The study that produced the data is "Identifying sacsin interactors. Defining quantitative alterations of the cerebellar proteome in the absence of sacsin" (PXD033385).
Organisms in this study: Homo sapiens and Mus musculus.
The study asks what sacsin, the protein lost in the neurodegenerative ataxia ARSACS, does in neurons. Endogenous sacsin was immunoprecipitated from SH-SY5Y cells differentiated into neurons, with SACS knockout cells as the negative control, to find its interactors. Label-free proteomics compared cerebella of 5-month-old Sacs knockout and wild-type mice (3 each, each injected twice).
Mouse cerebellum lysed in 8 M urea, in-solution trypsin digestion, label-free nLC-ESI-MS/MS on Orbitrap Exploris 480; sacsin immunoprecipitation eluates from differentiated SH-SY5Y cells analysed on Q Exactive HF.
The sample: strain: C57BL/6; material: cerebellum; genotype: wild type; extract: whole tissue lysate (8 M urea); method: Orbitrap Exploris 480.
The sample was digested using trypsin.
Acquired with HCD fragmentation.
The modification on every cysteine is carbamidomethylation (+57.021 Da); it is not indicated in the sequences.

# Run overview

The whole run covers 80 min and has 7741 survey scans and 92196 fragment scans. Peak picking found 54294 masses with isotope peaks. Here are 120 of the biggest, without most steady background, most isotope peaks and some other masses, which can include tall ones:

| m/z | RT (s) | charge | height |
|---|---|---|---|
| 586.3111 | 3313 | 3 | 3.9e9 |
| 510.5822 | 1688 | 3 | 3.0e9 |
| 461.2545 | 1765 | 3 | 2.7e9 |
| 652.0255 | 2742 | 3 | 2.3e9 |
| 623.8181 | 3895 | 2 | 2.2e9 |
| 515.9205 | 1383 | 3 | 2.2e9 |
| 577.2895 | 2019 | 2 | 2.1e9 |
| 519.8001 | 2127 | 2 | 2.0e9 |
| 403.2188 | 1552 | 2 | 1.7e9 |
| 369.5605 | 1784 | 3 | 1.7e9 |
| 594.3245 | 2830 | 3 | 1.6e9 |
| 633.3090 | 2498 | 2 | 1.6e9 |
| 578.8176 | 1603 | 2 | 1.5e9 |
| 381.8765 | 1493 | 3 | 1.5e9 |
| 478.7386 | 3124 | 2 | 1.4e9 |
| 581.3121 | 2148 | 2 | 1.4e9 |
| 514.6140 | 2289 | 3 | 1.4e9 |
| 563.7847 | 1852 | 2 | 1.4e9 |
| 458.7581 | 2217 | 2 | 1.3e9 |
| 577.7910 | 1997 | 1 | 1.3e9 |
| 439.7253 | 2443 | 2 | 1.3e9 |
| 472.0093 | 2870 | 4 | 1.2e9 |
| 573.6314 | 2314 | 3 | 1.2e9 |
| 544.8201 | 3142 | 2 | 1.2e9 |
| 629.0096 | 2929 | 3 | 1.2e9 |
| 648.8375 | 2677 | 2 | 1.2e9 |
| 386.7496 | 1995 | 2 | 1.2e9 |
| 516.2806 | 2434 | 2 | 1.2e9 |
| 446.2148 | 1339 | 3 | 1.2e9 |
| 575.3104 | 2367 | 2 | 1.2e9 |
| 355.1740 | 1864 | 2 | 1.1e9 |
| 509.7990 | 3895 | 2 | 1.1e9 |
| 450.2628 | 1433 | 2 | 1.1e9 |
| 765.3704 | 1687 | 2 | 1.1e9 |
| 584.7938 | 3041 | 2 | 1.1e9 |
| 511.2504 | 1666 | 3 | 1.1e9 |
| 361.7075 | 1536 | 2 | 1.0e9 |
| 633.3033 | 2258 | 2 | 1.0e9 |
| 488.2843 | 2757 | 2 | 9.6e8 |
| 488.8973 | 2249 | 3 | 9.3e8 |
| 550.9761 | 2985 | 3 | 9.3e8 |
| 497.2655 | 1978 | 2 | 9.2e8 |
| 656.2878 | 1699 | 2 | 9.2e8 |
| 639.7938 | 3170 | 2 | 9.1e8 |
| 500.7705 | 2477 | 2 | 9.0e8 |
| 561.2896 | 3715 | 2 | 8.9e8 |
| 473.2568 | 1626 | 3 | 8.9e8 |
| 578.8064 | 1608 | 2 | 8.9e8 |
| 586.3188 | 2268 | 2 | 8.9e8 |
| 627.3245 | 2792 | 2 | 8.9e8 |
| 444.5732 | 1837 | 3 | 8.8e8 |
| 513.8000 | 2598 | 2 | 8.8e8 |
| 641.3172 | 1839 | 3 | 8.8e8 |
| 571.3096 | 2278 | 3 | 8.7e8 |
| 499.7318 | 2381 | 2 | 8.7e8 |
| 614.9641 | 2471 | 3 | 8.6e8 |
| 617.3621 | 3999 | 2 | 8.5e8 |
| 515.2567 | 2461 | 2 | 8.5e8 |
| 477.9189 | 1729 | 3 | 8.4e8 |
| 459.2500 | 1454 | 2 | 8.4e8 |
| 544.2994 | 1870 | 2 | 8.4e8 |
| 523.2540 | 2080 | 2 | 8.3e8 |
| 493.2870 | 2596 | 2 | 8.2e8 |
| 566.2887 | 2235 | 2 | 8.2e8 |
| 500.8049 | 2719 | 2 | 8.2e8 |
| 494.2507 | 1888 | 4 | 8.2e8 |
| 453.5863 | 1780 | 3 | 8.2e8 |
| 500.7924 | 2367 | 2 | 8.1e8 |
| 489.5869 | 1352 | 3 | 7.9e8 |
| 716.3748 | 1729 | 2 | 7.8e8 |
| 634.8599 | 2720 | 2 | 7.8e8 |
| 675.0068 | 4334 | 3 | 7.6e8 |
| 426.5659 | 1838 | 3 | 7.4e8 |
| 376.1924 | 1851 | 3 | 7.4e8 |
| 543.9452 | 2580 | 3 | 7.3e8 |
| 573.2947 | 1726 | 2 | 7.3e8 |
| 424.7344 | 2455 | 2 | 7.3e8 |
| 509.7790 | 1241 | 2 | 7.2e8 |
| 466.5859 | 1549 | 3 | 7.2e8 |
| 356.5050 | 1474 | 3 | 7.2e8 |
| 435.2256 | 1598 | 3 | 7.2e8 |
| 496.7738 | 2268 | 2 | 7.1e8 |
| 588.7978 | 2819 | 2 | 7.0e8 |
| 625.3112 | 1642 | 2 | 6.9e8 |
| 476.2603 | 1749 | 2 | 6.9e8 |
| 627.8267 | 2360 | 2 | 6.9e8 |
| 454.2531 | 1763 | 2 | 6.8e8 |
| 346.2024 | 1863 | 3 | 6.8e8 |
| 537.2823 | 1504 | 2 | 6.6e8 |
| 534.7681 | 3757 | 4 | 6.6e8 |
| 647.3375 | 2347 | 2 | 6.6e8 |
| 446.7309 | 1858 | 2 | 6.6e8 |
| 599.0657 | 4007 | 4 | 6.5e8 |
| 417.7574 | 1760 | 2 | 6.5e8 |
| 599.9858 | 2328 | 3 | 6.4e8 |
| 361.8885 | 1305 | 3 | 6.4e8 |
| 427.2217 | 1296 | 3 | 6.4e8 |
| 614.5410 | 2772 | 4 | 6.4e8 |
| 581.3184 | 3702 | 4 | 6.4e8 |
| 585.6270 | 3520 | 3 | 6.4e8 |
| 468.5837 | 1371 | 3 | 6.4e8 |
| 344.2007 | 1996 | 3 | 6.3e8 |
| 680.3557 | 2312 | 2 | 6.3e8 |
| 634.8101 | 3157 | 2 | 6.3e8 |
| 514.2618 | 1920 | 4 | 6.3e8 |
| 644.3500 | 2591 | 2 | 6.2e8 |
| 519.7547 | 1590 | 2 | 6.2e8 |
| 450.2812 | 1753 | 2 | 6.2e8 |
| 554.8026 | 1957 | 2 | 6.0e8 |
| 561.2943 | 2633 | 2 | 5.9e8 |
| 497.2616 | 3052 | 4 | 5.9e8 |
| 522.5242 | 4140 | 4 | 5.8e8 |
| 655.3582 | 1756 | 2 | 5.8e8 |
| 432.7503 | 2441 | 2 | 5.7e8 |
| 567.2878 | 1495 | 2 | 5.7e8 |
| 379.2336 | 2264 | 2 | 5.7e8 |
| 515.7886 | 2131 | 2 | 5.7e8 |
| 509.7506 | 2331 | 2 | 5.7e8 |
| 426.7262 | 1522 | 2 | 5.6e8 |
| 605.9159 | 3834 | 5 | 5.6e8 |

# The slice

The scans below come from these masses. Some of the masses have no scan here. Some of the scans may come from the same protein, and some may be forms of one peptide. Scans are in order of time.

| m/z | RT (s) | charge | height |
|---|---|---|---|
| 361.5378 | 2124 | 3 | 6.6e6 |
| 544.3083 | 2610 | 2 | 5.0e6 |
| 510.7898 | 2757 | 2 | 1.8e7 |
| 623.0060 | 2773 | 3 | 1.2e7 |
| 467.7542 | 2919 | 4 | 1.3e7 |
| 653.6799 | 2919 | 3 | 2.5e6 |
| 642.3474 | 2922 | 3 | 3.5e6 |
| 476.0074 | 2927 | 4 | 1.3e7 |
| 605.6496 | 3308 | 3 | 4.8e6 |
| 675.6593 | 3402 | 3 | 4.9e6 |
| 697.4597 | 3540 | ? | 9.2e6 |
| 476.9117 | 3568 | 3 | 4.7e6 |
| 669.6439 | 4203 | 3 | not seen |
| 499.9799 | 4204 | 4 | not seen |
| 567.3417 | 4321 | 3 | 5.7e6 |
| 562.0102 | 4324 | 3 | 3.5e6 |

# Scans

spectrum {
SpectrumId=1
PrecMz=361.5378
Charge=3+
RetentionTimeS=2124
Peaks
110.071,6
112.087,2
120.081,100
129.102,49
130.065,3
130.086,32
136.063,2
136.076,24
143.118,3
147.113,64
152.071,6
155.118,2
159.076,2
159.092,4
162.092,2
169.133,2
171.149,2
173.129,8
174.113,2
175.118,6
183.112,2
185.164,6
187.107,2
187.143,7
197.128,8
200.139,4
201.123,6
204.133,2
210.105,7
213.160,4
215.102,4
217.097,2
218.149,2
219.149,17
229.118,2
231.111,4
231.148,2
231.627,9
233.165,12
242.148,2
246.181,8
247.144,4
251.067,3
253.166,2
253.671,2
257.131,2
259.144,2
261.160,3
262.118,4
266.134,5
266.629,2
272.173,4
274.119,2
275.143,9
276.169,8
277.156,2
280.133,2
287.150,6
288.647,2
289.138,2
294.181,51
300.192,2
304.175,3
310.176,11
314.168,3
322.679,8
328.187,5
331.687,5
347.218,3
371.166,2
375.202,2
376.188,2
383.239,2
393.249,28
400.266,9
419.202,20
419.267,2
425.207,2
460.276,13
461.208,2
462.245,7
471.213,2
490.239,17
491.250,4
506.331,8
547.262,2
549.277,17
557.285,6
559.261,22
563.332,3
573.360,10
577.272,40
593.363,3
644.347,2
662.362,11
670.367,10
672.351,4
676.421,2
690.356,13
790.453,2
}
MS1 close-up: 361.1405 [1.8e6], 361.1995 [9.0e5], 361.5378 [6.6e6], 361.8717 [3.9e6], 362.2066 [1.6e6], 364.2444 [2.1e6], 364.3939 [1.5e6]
Putative peptide: FRDASLVFK
ID confidence: 99%
From: ATP-binding cassette sub-family E member 1 (Abce1, P61222)
Fragment annotation:
* 147.11 = y1 +K
* 294.18 = y2 +F
* 393.25 = y3 +V
* 197.13 = y3²⁺
* 506.33 = y4 +L
* 253.67 = y4²⁺
* 593.36 = y5 +S
* 304.18 = b2 +FR
* 419.20 = b3 +D
* 210.11 = b3²⁺
* 490.24 = b4 +A
* 577.27 = b5 +S
* 289.14 = b5²⁺
* 690.36 = b6 +L
* 129.10 = y1-H2O
* 130.09 = y1-NH3
* 276.17 = y2-H2O
* 277.16 = y2-NH3
* 287.15 = b2-NH3
* 559.26 = b5-H2O
* 280.13 = b5-H2O²⁺
* 672.35 = b6-H2O
* 462.25 = a4
* 549.28 = a5
* 662.36 = a6
* 159.08 = internal-AS
* 173.13 = internal-SL-CO
* 183.11 = internal-SL-H2O
* 185.16 = internal-LV-CO
* 201.12 = internal-SL
* 213.16 = internal-LV
* 219.15 = internal-VF-CO
* 247.14 = internal-VF
* 300.19 = internal-SLV
* 112.09 = immonium R-NH3
* 120.08 = immonium F

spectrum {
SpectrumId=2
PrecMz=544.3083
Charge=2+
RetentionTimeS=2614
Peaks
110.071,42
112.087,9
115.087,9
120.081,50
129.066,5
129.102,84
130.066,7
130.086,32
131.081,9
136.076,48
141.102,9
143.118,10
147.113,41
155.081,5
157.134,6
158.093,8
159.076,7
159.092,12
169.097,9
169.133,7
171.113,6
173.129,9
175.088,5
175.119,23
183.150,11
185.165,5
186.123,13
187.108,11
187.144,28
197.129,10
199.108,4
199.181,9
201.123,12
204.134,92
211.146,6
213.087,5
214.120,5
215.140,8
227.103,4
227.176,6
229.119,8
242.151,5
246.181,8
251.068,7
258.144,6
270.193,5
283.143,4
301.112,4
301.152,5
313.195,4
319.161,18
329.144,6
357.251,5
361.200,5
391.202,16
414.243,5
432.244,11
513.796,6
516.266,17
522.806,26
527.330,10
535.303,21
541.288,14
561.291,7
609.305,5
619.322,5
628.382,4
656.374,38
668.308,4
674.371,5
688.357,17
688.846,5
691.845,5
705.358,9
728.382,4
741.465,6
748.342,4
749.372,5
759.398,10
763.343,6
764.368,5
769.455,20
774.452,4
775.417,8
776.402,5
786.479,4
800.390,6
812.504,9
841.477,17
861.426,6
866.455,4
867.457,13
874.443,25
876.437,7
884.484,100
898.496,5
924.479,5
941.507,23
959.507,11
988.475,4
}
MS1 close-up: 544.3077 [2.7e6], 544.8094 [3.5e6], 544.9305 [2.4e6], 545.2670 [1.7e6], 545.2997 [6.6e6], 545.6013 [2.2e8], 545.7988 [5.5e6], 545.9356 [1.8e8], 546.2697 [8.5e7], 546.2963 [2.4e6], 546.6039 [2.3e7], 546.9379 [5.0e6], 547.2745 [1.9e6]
Putative peptide: [+43.0058]-IRTIELDGK
ID confidence: 85%
Lower-ranked matches: something else [15%]
From: Ras-related protein Rab-1B (Rab1b, Q9D1G1) (or a close relative)
Fragment annotation:
* 147.11 = y1 +K
* 204.13 = y2 +G
* 319.16 = y3 +D
* 432.24 = y4 +L
* 561.29 = y5 +E
* 674.37 = y6 +I
* 775.42 = y7 +T
* 313.20 = b2 +[+43.0058]-IR
* 414.24 = b3 +T
* 527.33 = b4 +I
* 656.37 = b5 +E
* 769.46 = b6 +L
* 884.48 = b7 +D
* 941.51 = b8 +G
* 130.09 = y1-NH3
* 186.12 = y2-H2O
* 187.11 = y2-NH3
* 301.15 = y3-H2O
* 867.46 = b7-NH3
* 924.48 = b8-NH3
* 129.10 = a1
* 741.47 = a6
* 535.30 = prec-H2O²⁺
* 187.14 = internal-TI-CO
* 197.13 = internal-TI-H2O
* 201.12 = internal-LD-CO
* 215.14 = internal-TI
* 229.12 = internal-LD
* 112.09 = immonium R-NH3

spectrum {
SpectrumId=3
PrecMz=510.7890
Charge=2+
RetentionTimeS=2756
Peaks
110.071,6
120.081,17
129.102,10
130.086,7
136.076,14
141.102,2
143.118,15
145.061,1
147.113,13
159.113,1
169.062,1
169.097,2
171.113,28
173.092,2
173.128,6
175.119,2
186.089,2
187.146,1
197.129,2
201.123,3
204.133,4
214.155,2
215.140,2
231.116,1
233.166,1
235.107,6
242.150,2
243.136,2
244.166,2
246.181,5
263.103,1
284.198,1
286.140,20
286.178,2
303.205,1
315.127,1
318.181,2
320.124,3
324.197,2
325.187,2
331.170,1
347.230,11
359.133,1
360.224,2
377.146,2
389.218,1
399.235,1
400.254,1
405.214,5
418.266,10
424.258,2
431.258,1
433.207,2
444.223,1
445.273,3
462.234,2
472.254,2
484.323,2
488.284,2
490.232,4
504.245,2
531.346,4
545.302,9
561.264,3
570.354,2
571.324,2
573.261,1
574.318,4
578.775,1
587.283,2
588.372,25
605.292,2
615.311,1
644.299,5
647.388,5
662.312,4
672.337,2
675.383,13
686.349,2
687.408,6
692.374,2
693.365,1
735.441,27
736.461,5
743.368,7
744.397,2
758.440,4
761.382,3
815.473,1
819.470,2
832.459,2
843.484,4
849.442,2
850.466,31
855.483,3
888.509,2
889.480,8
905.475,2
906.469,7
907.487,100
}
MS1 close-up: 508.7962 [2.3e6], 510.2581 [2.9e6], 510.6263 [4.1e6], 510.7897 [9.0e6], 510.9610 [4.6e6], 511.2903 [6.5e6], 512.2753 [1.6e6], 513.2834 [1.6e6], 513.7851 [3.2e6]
Putative peptide: IGDFGLATVK
ID confidence: 99%
From: Serine/threonine-protein kinase A-Raf (Araf, P04627) (or a close relative)
Fragment annotation:
* 147.11 = y1 +K
* 246.18 = y2 +V
* 347.23 = y3 +T
* 418.27 = y4 +A
* 531.35 = y5 +L
* 588.37 = y6 +G
* 735.44 = y7 +F
* 850.47 = y8 +D
* 907.49 = y9 +G
* 171.11 = b2 +IG
* 286.14 = b3 +D
* 433.21 = b4 +F
* 490.23 = b5 +G
* 129.10 = y1-H2O
* 130.09 = y1-NH3
* 400.25 = y4-H2O
* 286.18 = y6-NH3²⁺
* 832.46 = y8-H2O
* 889.48 = y9-H2O
* 143.12 = a2
* 405.21 = a4
* 462.23 = a5
* 173.09 = internal-AT
* 173.13 = internal-TV-CO
* 201.12 = internal-TV
* 235.11 = internal-DF-CO
* 242.15 = internal-GLA
* 263.10 = internal-DF
* 318.18 = internal-FGL
* 320.12 = internal-GDF
* 377.15 = internal-GDFG
* 389.22 = internal-FGLA
* 120.08 = immonium F

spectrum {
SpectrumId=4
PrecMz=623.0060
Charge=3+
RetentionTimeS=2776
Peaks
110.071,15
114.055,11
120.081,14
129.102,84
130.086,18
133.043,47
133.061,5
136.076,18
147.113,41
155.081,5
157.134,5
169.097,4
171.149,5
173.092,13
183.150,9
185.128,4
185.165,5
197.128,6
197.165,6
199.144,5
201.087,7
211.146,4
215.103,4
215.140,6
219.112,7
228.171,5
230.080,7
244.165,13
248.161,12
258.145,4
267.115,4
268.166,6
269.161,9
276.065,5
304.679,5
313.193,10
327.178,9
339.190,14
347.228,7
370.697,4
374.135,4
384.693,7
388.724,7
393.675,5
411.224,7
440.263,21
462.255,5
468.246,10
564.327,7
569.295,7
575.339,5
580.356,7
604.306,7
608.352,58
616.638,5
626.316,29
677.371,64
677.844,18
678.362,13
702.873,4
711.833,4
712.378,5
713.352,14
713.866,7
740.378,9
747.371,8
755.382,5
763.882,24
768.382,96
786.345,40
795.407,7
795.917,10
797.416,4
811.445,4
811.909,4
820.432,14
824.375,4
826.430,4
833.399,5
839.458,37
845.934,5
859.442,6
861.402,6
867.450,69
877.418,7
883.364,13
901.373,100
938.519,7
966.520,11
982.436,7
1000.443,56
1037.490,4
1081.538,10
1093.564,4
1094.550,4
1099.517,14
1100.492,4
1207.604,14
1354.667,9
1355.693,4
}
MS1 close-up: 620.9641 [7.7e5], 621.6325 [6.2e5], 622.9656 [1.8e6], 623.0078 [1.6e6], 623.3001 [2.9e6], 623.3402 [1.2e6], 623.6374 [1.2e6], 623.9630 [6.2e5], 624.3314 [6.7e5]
Putative peptide: KVITAFND[-18.0106]GLNHLDSLK
ID confidence: 85%
Lower-ranked matches: something else [15%]
From: Hemoglobin subunit beta-1 (Hbb-b1, P02088) (or a close relative)
Fragment annotation:
* 147.11 = y1 +K
* 347.23 = y3 +SL
* 462.26 = y4 +D
* 575.34 = y5 +L
* 1093.56 = y10
* 1207.60 = y11 +N
* 604.31 = y11²⁺
* 1354.67 = y12 +F
* 677.84 = y12²⁺
* 713.35 = y13²⁺ +A
* 763.88 = y14²⁺ +T
* 820.43 = y15²⁺ +I
* 228.17 = b2 +KV
* 129.10 = y1-H2O
* 130.09 = y1-NH3
* 811.91 = y15-NH3²⁺
* 211.15 = b2-NH3
* 795.41 = b15-H2O²⁺
* 110.07 = immonium H
* 120.08 = immonium F

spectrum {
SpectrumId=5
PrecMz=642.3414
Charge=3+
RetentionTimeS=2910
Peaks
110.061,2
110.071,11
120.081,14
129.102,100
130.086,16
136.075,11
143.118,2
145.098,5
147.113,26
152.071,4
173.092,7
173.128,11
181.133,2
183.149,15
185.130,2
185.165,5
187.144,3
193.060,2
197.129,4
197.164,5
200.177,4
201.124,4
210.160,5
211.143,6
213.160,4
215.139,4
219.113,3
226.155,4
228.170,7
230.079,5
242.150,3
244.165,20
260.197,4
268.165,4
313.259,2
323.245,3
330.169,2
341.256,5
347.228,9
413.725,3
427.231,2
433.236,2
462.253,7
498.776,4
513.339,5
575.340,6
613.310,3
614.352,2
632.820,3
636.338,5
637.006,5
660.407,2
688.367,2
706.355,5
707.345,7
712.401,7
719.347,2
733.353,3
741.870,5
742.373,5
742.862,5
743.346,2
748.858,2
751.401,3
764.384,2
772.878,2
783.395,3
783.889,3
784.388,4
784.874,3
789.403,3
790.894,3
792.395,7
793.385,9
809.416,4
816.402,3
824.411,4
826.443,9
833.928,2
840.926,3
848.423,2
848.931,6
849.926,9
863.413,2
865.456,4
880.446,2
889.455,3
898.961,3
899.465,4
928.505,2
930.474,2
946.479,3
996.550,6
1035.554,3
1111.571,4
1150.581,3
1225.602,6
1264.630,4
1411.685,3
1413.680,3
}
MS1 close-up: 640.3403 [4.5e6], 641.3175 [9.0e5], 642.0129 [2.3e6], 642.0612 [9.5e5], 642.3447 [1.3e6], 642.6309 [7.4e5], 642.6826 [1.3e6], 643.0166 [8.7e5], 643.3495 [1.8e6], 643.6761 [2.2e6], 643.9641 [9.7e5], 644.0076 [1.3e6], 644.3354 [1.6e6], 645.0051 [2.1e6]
Putative peptide: KVITAFNDD[-18.0106]LNHLDSLK
ID confidence: 45%
Lower-ranked matches: KVITAFND[-18.0106]DLNHLDSLK [45%]; something else [10%]
From: a variant or close relative of Hemoglobin subunit beta-1 (Hbb-b1, P02088)
Fragment annotation, taking the likeliest candidate:
* 147.11 = y1 +K
* 260.20 = y2 +L
* 347.23 = y3 +S
* 462.25 = y4 +D
* 575.34 = y5 +L
* 712.40 = y6 +H
* 826.44 = y7 +N
* 413.73 = y7²⁺
* 898.96 = y16²⁺
* 228.17 = b2 +KV
* 341.26 = b3 +I
* 513.34 = b5 +TA
* 660.41 = b6 +F
* 129.10 = y1-H2O
* 130.09 = y1-NH3
* 809.42 = y7-NH3
* 733.35 = y13-H2O²⁺
* 210.16 = b2-H2O
* 211.14 = b2-NH3
* 323.25 = b3-H2O
* 824.41 = b15-H2O²⁺
* 200.18 = a2
* 313.26 = a3
* 636.34 = prec-H2O³⁺
* 110.07 = immonium H
* 120.08 = immonium F
* 899.47 = y16²⁺ isotope

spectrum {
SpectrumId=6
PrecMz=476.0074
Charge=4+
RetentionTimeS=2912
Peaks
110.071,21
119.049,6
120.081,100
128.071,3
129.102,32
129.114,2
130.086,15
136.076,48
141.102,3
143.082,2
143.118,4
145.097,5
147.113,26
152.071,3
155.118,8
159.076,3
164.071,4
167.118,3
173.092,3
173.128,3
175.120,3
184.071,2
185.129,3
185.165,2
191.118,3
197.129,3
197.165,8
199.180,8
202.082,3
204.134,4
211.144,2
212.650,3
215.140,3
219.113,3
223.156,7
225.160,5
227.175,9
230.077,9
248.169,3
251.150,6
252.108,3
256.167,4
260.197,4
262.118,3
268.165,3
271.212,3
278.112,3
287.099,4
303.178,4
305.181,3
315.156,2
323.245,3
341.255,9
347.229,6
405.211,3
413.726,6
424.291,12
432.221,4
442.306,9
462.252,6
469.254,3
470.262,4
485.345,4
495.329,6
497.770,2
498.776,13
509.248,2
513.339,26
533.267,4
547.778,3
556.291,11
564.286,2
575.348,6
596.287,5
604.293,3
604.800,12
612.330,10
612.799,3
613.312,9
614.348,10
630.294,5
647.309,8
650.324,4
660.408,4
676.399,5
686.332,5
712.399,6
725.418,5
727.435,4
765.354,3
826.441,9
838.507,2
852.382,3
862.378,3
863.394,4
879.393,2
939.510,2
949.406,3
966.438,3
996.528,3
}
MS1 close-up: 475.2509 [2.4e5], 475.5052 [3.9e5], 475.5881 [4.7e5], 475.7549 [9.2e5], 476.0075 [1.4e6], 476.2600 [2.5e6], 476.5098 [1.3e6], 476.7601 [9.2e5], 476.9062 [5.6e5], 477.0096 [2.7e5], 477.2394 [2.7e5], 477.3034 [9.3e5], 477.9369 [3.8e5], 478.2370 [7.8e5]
Putative peptide: no peptide assigned

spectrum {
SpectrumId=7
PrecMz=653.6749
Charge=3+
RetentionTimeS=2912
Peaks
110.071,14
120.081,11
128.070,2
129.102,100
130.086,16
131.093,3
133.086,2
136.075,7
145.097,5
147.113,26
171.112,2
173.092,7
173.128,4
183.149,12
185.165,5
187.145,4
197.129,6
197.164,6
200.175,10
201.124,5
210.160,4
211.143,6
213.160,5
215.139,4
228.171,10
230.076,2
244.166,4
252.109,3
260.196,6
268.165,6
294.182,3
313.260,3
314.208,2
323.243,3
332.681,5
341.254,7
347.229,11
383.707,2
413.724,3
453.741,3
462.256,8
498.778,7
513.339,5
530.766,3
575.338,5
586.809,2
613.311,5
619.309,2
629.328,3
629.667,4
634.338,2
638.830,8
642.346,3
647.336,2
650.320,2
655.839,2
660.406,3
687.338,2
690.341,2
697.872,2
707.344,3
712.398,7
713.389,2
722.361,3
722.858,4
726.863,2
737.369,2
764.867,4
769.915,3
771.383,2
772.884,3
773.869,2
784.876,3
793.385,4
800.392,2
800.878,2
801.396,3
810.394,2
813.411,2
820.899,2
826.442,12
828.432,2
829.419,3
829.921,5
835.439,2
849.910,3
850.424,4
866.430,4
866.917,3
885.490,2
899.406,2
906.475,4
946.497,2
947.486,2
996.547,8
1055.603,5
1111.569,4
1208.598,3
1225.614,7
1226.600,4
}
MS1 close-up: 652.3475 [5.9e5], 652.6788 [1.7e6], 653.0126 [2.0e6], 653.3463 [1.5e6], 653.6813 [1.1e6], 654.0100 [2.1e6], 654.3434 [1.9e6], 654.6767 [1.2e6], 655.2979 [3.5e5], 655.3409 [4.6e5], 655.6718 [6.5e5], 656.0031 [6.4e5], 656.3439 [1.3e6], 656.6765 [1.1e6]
Putative peptide: no reliable match

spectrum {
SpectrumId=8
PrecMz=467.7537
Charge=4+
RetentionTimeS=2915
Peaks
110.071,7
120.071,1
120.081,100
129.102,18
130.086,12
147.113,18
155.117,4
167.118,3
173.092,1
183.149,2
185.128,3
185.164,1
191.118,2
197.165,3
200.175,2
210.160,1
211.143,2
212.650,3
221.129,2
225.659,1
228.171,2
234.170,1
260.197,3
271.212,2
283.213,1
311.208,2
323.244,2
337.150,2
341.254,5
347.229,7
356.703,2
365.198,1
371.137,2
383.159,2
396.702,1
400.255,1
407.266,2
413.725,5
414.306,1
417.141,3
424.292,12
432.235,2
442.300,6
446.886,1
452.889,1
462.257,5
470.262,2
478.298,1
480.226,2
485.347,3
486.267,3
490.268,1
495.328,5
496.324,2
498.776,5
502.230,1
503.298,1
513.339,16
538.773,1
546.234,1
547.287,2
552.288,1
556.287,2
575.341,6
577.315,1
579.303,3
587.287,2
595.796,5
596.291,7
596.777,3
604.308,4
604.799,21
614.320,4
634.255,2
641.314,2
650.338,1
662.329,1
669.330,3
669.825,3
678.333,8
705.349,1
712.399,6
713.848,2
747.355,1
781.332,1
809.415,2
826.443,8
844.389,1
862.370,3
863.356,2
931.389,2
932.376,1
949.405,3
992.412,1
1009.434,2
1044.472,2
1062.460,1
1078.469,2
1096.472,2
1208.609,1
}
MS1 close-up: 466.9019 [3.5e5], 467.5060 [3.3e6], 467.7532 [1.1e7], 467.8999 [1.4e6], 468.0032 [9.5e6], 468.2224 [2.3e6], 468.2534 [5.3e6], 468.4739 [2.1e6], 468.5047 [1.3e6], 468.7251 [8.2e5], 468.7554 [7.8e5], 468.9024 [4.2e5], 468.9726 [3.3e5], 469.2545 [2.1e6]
Relative to scan 4, this peptide measures about 0.99 Da heavier. The peaks in common include that scan's b2, y1, y3, y4 and y5. Moved by the same mass, divided by the ion's charge: that scan's y11²⁺ to 604.80, y12²⁺ to 678.33, y13²⁺ to 713.85.
Putative peptide: KVITAFN[-17.0265]DGLNHLDSLK
ID confidence: 75%
Lower-ranked matches: something else [25%]
From: Hemoglobin subunit beta-1 (Hbb-b1, P02088) (or a close relative), if the peptide is right
Fragment annotation:
* 147.11 = y1 +K
* 260.20 = y2 +L
* 347.23 = y3 +S
* 462.26 = y4 +D
* 575.34 = y5 +L
* 712.40 = y6 +H
* 356.70 = y6²⁺
* 826.44 = y7 +N
* 413.73 = y7²⁺
* 470.26 = y8²⁺ +L
* 498.78 = y9²⁺ +G
* 556.29 = y10²⁺ +D
* 604.80 = y11²⁺ +N[-17.0265]
* 678.33 = y12²⁺ +F
* 713.85 = y13²⁺ +A
* 228.17 = b2 +KV
* 341.25 = b3 +I
* 442.30 = b4 +T
* 513.34 = b5 +A
* 129.10 = y1-H2O
* 130.09 = y1-NH3
* 809.42 = y7-NH3
* 490.27 = y9-NH3²⁺
* 547.29 = y10-H2O²⁺
* 595.80 = y11-H2O²⁺
* 596.29 = y11-NH3²⁺
* 669.33 = y12-H2O²⁺
* 669.83 = y12-NH3²⁺
* 210.16 = b2-H2O
* 211.14 = b2-NH3
* 323.24 = b3-H2O
* 424.29 = b4-H2O
* 212.65 = b4-H2O²⁺
* 495.33 = b5-H2O
* 200.18 = a2
* 414.31 = a4
* 485.35 = a5
* 173.09 = internal-TA
* 383.16 = internal-N[-17.0265]DGL
* 417.14 = internal-FN[-17.0265]DG
* 110.07 = immonium H
* 120.08 = immonium F

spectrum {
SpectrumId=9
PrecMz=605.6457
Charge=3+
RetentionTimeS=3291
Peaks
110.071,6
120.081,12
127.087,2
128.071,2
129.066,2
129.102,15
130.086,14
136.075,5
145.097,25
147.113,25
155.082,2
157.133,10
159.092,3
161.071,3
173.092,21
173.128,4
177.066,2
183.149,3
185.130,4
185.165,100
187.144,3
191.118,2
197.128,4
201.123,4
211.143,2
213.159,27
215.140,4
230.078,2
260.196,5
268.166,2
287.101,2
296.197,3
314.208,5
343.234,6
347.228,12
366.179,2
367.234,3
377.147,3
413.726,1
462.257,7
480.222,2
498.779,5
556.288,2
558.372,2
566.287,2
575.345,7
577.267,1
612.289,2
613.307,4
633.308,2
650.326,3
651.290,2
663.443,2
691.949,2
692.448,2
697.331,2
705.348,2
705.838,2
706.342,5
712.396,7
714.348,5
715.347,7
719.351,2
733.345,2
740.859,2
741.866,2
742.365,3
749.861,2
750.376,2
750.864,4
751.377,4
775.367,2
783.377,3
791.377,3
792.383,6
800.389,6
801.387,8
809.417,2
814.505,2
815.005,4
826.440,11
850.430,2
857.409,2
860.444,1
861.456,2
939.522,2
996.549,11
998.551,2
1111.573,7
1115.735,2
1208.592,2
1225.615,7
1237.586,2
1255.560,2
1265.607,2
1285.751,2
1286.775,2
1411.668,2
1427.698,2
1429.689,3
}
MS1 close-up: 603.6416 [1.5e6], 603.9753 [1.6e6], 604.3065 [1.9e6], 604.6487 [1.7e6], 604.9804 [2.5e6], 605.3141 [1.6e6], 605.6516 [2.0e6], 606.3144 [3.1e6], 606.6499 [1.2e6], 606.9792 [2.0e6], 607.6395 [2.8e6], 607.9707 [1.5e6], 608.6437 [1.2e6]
Putative peptide: VITAFNDDLNHLDSLK
ID confidence: 99%
From: a variant or close relative of Hemoglobin subunit beta-1 (Hbb-b1, P02088)
Fragment annotation:
* 147.11 = y1 +K
* 260.20 = y2 +L
* 347.23 = y3 +S
* 462.26 = y4 +D
* 575.35 = y5 +L
* 712.40 = y6 +H
* 826.44 = y7 +N
* 413.73 = y7²⁺
* 939.52 = y8 +L
* 751.38 = y13²⁺
* 213.16 = b2 +VI
* 314.21 = b3 +T
* 129.10 = y1-H2O
* 130.09 = y1-NH3
* 809.42 = y7-NH3
* 1265.61 = y11-H2O
* 633.31 = y11-H2O²⁺
* 742.37 = y13-H2O²⁺
* 296.20 = b3-H2O
* 367.23 = b4-H2O
* 612.29 = b11-NH3²⁺
* 185.17 = a2
* 145.10 = internal-TA-CO
* 155.08 = internal-TA-H2O
* 173.09 = internal-TA
* 173.13 = internal-SL-CO
* 187.14 = internal-IT-CO
* 197.13 = internal-IT-H2O
* 201.12 = internal-SL
* 215.14 = internal-IT
* 230.08 = internal-ND
* 366.18 = internal-HLD
* 377.15 = internal-FND
* 480.22 = internal-DLNH
* 110.07 = immonium H
* 120.08 = immonium F

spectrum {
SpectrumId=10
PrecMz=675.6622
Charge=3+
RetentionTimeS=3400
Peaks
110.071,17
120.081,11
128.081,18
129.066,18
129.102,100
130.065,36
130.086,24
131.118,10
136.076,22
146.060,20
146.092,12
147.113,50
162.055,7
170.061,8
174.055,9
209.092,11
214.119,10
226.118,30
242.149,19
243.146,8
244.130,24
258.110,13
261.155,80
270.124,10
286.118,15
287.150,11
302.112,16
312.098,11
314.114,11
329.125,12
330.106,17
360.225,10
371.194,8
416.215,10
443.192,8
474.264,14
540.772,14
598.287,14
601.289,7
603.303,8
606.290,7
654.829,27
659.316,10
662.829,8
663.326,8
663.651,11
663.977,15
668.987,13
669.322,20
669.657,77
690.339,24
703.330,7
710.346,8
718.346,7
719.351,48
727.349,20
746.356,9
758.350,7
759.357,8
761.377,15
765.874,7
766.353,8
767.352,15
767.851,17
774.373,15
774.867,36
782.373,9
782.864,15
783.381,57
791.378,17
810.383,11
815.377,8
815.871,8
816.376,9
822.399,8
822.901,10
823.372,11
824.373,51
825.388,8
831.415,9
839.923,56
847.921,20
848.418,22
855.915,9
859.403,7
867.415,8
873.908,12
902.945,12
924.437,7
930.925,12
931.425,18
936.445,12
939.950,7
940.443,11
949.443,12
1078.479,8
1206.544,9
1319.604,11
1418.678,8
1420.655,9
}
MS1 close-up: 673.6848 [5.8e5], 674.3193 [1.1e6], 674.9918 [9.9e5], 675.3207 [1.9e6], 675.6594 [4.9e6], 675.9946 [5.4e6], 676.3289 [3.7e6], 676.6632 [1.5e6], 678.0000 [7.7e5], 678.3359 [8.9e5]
Putative peptide: QW[+31.9898]LQEIDRYASENVNK
ID confidence: 90%
From: Ras-related protein Rab-1B (Rab1b, Q9D1G1) (or a close relative)
Fragment annotation:
* 147.11 = y1 +K
* 261.16 = y2 +N
* 360.23 = y3 +V
* 474.26 = y4 +N
* 603.30 = y5 +E
* 690.34 = y6 +S
* 761.38 = y7 +A
* 924.44 = y8 +Y
* 540.77 = y9²⁺ +R
* 598.29 = y10²⁺ +D
* 654.83 = y11²⁺ +I
* 719.35 = y12²⁺ +E
* 783.38 = y13²⁺ +Q
* 839.92 = y14²⁺ +L
* 129.10 = y1-H2O
* 130.09 = y1-NH3
* 243.15 = y2-H2O
* 244.13 = y2-NH3
* 1420.66 = y12-NH3
* 710.35 = y12-H2O²⁺
* 774.37 = y13-H2O²⁺
* 774.87 = y13-NH3²⁺
* 831.42 = y14-NH3²⁺
* 940.44 = y15-NH3²⁺
* 329.13 = b2-H2O
* 330.11 = b2-NH3
* 443.19 = b3-NH3
* 659.32 = b10-H2O²⁺
* 703.33 = b11-NH3²⁺
* 767.35 = b12-H2O²⁺
* 767.85 = b12-NH3²⁺
* 824.37 = b13-H2O²⁺
* 873.91 = b14-H2O²⁺
* 930.93 = b15-H2O²⁺
* 931.43 = b15-NH3²⁺
* 669.66 = prec-H2O³⁺
* 214.12 = internal-NV
* 242.15 = internal-LQ
* 258.11 = internal-QE
* 371.19 = internal-LQE
* 136.08 = immonium Y

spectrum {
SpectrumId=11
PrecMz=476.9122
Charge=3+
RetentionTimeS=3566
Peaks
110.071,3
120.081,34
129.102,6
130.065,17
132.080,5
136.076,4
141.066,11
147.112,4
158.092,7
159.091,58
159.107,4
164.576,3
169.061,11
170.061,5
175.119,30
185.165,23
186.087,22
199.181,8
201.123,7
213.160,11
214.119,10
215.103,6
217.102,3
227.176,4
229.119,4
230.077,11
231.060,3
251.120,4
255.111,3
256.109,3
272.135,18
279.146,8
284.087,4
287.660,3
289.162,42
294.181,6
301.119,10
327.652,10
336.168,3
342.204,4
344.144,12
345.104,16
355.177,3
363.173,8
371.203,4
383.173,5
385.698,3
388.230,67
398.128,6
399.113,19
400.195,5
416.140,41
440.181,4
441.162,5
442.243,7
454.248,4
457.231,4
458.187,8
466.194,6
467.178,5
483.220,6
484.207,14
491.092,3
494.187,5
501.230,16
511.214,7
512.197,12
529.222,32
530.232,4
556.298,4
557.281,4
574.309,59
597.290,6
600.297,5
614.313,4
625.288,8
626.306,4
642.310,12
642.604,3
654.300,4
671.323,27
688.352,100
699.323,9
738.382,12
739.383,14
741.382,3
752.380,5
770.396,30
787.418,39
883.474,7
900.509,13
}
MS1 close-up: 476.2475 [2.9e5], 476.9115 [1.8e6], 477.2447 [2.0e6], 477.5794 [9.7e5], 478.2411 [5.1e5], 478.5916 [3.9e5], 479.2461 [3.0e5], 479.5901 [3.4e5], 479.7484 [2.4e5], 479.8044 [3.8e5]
Putative peptide: ANDDIIVNWVNR
ID confidence: 99%
From: Plastin-3 (Pls3, Q99K51)
Fragment annotation:
* 175.12 = y1 +R
* 289.16 = y2 +N
* 388.23 = y3 +V
* 574.31 = y4 +W
* 287.66 = y4²⁺
* 688.35 = y5 +N
* 787.42 = y6 +V
* 900.51 = y7 +I
* 186.09 = b2 +AN
* 301.12 = b3 +D
* 416.14 = b4 +D
* 529.22 = b5 +I
* 642.31 = b6 +I
* 741.38 = b7 +V
* 272.14 = y2-NH3
* 371.20 = y3-NH3
* 557.28 = y4-NH3
* 279.15 = y4-NH3²⁺
* 671.32 = y5-NH3
* 336.17 = y5-NH3²⁺
* 770.40 = y6-NH3
* 385.70 = y6-NH3²⁺
* 883.47 = y7-NH3
* 442.24 = y7-NH3²⁺
* 556.30 = y9-NH3²⁺
* 169.06 = b2-NH3
* 284.09 = b3-NH3
* 398.13 = b4-H2O
* 399.11 = b4-NH3
* 511.21 = b5-H2O
* 512.20 = b5-NH3
* 625.29 = b6-NH3
* 158.09 = a2
* 501.23 = a5
* 614.31 = a6
* 185.17 = internal-IV-CO
* 199.18 = internal-II-CO
* 201.12 = internal-DI-CO
* 213.16 = internal-IV
* 214.12 = internal-VN
* 227.18 = internal-II
* 229.12 = internal-DI
* 230.08 = internal-ND
* 231.06 = internal-DD
* 342.20 = internal-DII
* 344.14 = internal-DDI
* 345.10 = internal-NDD
* 400.20 = internal-VNW
* 457.23 = internal-DDII
* 458.19 = internal-NDDI
* 159.09 = immonium W

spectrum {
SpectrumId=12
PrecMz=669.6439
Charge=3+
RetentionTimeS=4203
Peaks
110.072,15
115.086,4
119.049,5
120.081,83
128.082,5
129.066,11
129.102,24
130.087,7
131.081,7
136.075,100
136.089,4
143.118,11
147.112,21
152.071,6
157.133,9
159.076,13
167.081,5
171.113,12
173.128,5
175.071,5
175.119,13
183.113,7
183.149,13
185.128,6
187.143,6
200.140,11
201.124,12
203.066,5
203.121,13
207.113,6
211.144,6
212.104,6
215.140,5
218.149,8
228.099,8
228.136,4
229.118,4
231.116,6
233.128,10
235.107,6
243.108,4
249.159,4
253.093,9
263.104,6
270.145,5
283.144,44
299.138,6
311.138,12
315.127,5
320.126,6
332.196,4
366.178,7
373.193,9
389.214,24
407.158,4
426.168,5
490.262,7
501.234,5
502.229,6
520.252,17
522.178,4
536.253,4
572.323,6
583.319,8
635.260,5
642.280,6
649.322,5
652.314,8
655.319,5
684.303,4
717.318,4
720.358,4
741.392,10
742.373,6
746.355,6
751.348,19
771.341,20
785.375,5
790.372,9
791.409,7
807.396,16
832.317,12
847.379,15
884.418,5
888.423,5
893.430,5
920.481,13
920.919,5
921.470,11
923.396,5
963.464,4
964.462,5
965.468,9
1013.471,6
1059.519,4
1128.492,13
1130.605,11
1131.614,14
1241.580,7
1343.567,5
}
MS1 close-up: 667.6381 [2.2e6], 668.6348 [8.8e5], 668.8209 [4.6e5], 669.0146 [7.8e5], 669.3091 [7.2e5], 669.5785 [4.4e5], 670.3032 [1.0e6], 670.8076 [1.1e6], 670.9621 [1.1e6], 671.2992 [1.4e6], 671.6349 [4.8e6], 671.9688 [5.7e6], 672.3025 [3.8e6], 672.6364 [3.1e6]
Putative peptide: YFDSFGDLPSASAIM[+15.9949]GNAK
ID confidence: 99%
From: a variant or close relative of Hemoglobin subunit beta-1 (Hbb-b1, P02088)
Fragment annotation:
* 147.11 = y1 +K
* 218.15 = y2 +A
* 332.20 = y3 +N
* 389.21 = y4 +G
* 536.25 = y5 +M[+15.9949]
* 649.32 = y6 +I
* 720.36 = y7 +A
* 807.40 = y8 +S
* 965.47 = y10 +SA
* 311.14 = b2 +YF
* 426.17 = b3 +D
* 832.32 = b7
* 129.10 = y1-H2O
* 130.09 = y1-NH3
* 200.14 = y2-H2O
* 201.12 = y2-NH3
* 790.37 = y8-NH3
* 283.14 = a2
* 243.11 = internal-GNA
* 407.16 = internal-DSFG
* 120.08 = immonium F
* 136.08 = immonium Y
Probably mixed in: DHLFEESTFAPYIDELSDEQHR [z=4] - y1 175.12, b2 253.09, b3 366.18, y5 684.30, y6 771.34, y7 884.42, y9 1128.49, y10 1241.58

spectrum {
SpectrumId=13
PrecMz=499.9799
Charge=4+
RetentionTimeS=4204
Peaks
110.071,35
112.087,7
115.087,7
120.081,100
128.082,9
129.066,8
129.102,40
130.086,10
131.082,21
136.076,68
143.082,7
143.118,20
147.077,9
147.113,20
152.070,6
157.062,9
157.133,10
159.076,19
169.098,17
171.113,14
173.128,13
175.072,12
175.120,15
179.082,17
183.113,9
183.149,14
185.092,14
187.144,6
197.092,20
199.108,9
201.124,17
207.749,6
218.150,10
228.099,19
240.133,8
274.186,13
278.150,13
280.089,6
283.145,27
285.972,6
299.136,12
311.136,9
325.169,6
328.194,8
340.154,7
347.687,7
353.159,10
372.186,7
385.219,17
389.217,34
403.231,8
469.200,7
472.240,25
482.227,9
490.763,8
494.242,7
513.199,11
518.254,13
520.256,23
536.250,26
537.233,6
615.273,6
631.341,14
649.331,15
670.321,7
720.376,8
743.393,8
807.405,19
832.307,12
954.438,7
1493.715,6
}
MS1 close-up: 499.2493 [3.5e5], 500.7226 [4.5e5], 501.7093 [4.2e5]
Putative peptide: YFDSFGDLSSASAIM[+15.9949]GNAK
ID confidence: 99%
From: Hemoglobin subunit beta-1 (Hbb-b1, P02088) (or a close relative)
Fragment annotation:
* 147.11 = y1 +K
* 218.15 = y2 +A
* 389.22 = y4 +GN
* 536.25 = y5 +M[+15.9949]
* 649.33 = y6 +I
* 325.17 = y6²⁺
* 720.38 = y7 +A
* 807.41 = y8 +S
* 311.14 = b2 +YF
* 513.20 = b4 +DS
* 832.31 = b7 +FGD
* 129.10 = y1-H2O
* 130.09 = y1-NH3
* 201.12 = y2-NH3
* 372.19 = y4-NH3
* 283.15 = a2
* 120.08 = immonium F
* 136.08 = immonium Y

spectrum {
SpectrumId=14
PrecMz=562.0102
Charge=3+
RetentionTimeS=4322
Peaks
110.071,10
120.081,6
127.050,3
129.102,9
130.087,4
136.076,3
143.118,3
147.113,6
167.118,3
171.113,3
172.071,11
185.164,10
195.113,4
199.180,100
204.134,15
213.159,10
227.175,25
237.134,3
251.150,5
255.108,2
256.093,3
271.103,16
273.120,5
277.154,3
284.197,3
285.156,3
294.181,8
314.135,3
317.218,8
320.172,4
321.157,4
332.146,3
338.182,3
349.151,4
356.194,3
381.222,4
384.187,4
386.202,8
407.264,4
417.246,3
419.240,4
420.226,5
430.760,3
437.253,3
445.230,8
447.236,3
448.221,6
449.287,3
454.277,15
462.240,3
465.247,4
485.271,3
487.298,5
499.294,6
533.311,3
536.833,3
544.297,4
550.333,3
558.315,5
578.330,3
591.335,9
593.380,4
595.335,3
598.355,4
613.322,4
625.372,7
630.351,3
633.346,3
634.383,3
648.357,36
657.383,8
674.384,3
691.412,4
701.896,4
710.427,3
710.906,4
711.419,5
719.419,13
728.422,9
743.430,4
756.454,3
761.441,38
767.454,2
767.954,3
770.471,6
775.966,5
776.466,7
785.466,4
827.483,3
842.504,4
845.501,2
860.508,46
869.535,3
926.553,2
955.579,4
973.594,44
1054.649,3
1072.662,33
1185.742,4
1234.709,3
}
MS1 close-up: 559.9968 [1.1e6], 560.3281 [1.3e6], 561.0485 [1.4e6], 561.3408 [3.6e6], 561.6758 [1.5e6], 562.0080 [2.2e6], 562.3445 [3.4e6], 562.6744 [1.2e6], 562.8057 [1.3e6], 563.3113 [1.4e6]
Putative peptide: LLGNTIVIVLGHHLGK
ID confidence: 90%
From: a variant or close relative of Hemoglobin subunit beta-1 (Hbb-b1, P02088)
Fragment annotation:
* 147.11 = y1 +K
* 204.13 = y2 +G
* 317.22 = y3 +L
* 454.28 = y4 +H
* 591.34 = y5 +H
* 648.36 = y6 +G
* 761.44 = y7 +L
* 381.22 = y7²⁺
* 860.51 = y8 +V
* 430.76 = y8²⁺
* 973.59 = y9 +I
* 487.30 = y9²⁺
* 1072.66 = y10 +V
* 536.83 = y10²⁺
* 1185.74 = y11 +I
* 593.38 = y11²⁺
* 227.18 = b2 +LL
* 284.20 = b3 +G
* 129.10 = y1-H2O
* 130.09 = y1-NH3
* 437.25 = y4-NH3
* 199.18 = a2
* 143.12 = internal-LG-CO
* 171.11 = internal-LG
* 172.07 = internal-GN
* 185.16 = internal-IV-CO
* 213.16 = internal-IV
* 251.15 = internal-HL
* 255.11 = internal-GNT-H2O
* 273.12 = internal-GNT
* 285.16 = internal-LGN
* 332.15 = internal-GHH
* 386.20 = internal-LGNT
* 445.23 = internal-LGHH
* 110.07 = immonium H

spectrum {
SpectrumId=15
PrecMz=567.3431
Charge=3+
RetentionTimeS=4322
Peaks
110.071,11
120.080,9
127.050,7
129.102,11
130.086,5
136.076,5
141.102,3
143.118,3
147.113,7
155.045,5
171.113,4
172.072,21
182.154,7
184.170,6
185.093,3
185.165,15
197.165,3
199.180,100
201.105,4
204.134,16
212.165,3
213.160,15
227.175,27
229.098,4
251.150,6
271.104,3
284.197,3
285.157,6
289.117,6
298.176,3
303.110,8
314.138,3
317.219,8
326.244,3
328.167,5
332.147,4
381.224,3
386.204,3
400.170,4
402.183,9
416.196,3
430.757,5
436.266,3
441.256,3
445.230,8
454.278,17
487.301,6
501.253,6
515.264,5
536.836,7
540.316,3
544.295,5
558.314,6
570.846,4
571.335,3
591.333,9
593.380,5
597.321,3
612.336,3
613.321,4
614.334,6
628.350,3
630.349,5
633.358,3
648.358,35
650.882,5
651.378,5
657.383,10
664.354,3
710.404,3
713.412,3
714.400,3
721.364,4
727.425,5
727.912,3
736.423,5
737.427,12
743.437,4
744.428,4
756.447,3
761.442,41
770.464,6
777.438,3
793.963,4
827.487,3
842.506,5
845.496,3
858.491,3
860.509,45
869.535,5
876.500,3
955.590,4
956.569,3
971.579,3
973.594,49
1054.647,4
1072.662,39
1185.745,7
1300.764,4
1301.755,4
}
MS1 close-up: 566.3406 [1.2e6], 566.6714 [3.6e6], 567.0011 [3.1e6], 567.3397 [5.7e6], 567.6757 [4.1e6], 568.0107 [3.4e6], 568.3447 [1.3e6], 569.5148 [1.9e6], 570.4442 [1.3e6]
Putative peptide: no peptide assigned

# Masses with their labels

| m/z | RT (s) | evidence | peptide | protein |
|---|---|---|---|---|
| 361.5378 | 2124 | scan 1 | FRDASLVFK | Abce1 |
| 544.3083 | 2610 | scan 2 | [+43.0058]-IRTIELDGK | Rab1b (or a close relative) |
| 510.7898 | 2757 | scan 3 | IGDFGLATVK | Araf (or a close relative) |
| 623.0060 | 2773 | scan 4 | KVITAFND[-18.0106]GLNHLDSLK | Hbb-b1 (or a close relative) |
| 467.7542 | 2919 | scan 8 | KVITAFN[-17.0265]DGLNHLDSLK (uncertain) | Hbb-b1 (or a close relative), if the peptide is right |
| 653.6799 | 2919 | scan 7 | unassigned | - |
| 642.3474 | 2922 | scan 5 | KVITAFNDD[-18.0106]LNHLDSLK (site uncertain) | a variant or close relative of Hbb-b1 |
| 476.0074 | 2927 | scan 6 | unassigned | - |
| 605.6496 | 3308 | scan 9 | VITAFNDDLNHLDSLK | a variant or close relative of Hbb-b1 |
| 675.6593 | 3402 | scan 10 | QW[+31.9898]LQEIDRYASENVNK | Rab1b (or a close relative) |
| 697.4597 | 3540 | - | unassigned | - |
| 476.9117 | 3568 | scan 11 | ANDDIIVNWVNR | Pls3 |
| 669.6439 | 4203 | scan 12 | YFDSFGDLPSASAIM[+15.9949]GNAK | a variant or close relative of Hbb-b1 |
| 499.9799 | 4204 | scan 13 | YFDSFGDLSSASAIM[+15.9949]GNAK | Hbb-b1 (or a close relative) |
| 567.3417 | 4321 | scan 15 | unassigned | - |
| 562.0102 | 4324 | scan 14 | LLGNTIVIVLGHHLGK | a variant or close relative of Hbb-b1 |

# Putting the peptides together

- Scans 2 and 10: 2 peptides of Ras-related protein Rab-1B (Rab1b, Q9D1G1). These scans cover residues 47-55 and 101-116 of its 201 residues. Each could also come from a close relative.
- Scans 4, 5, 9, 12, 13 and 14: 6 peptides of Hemoglobin subunit beta-1 (Hbb-b1, P02088) or of its close relatives. Scan 8 may belong here too.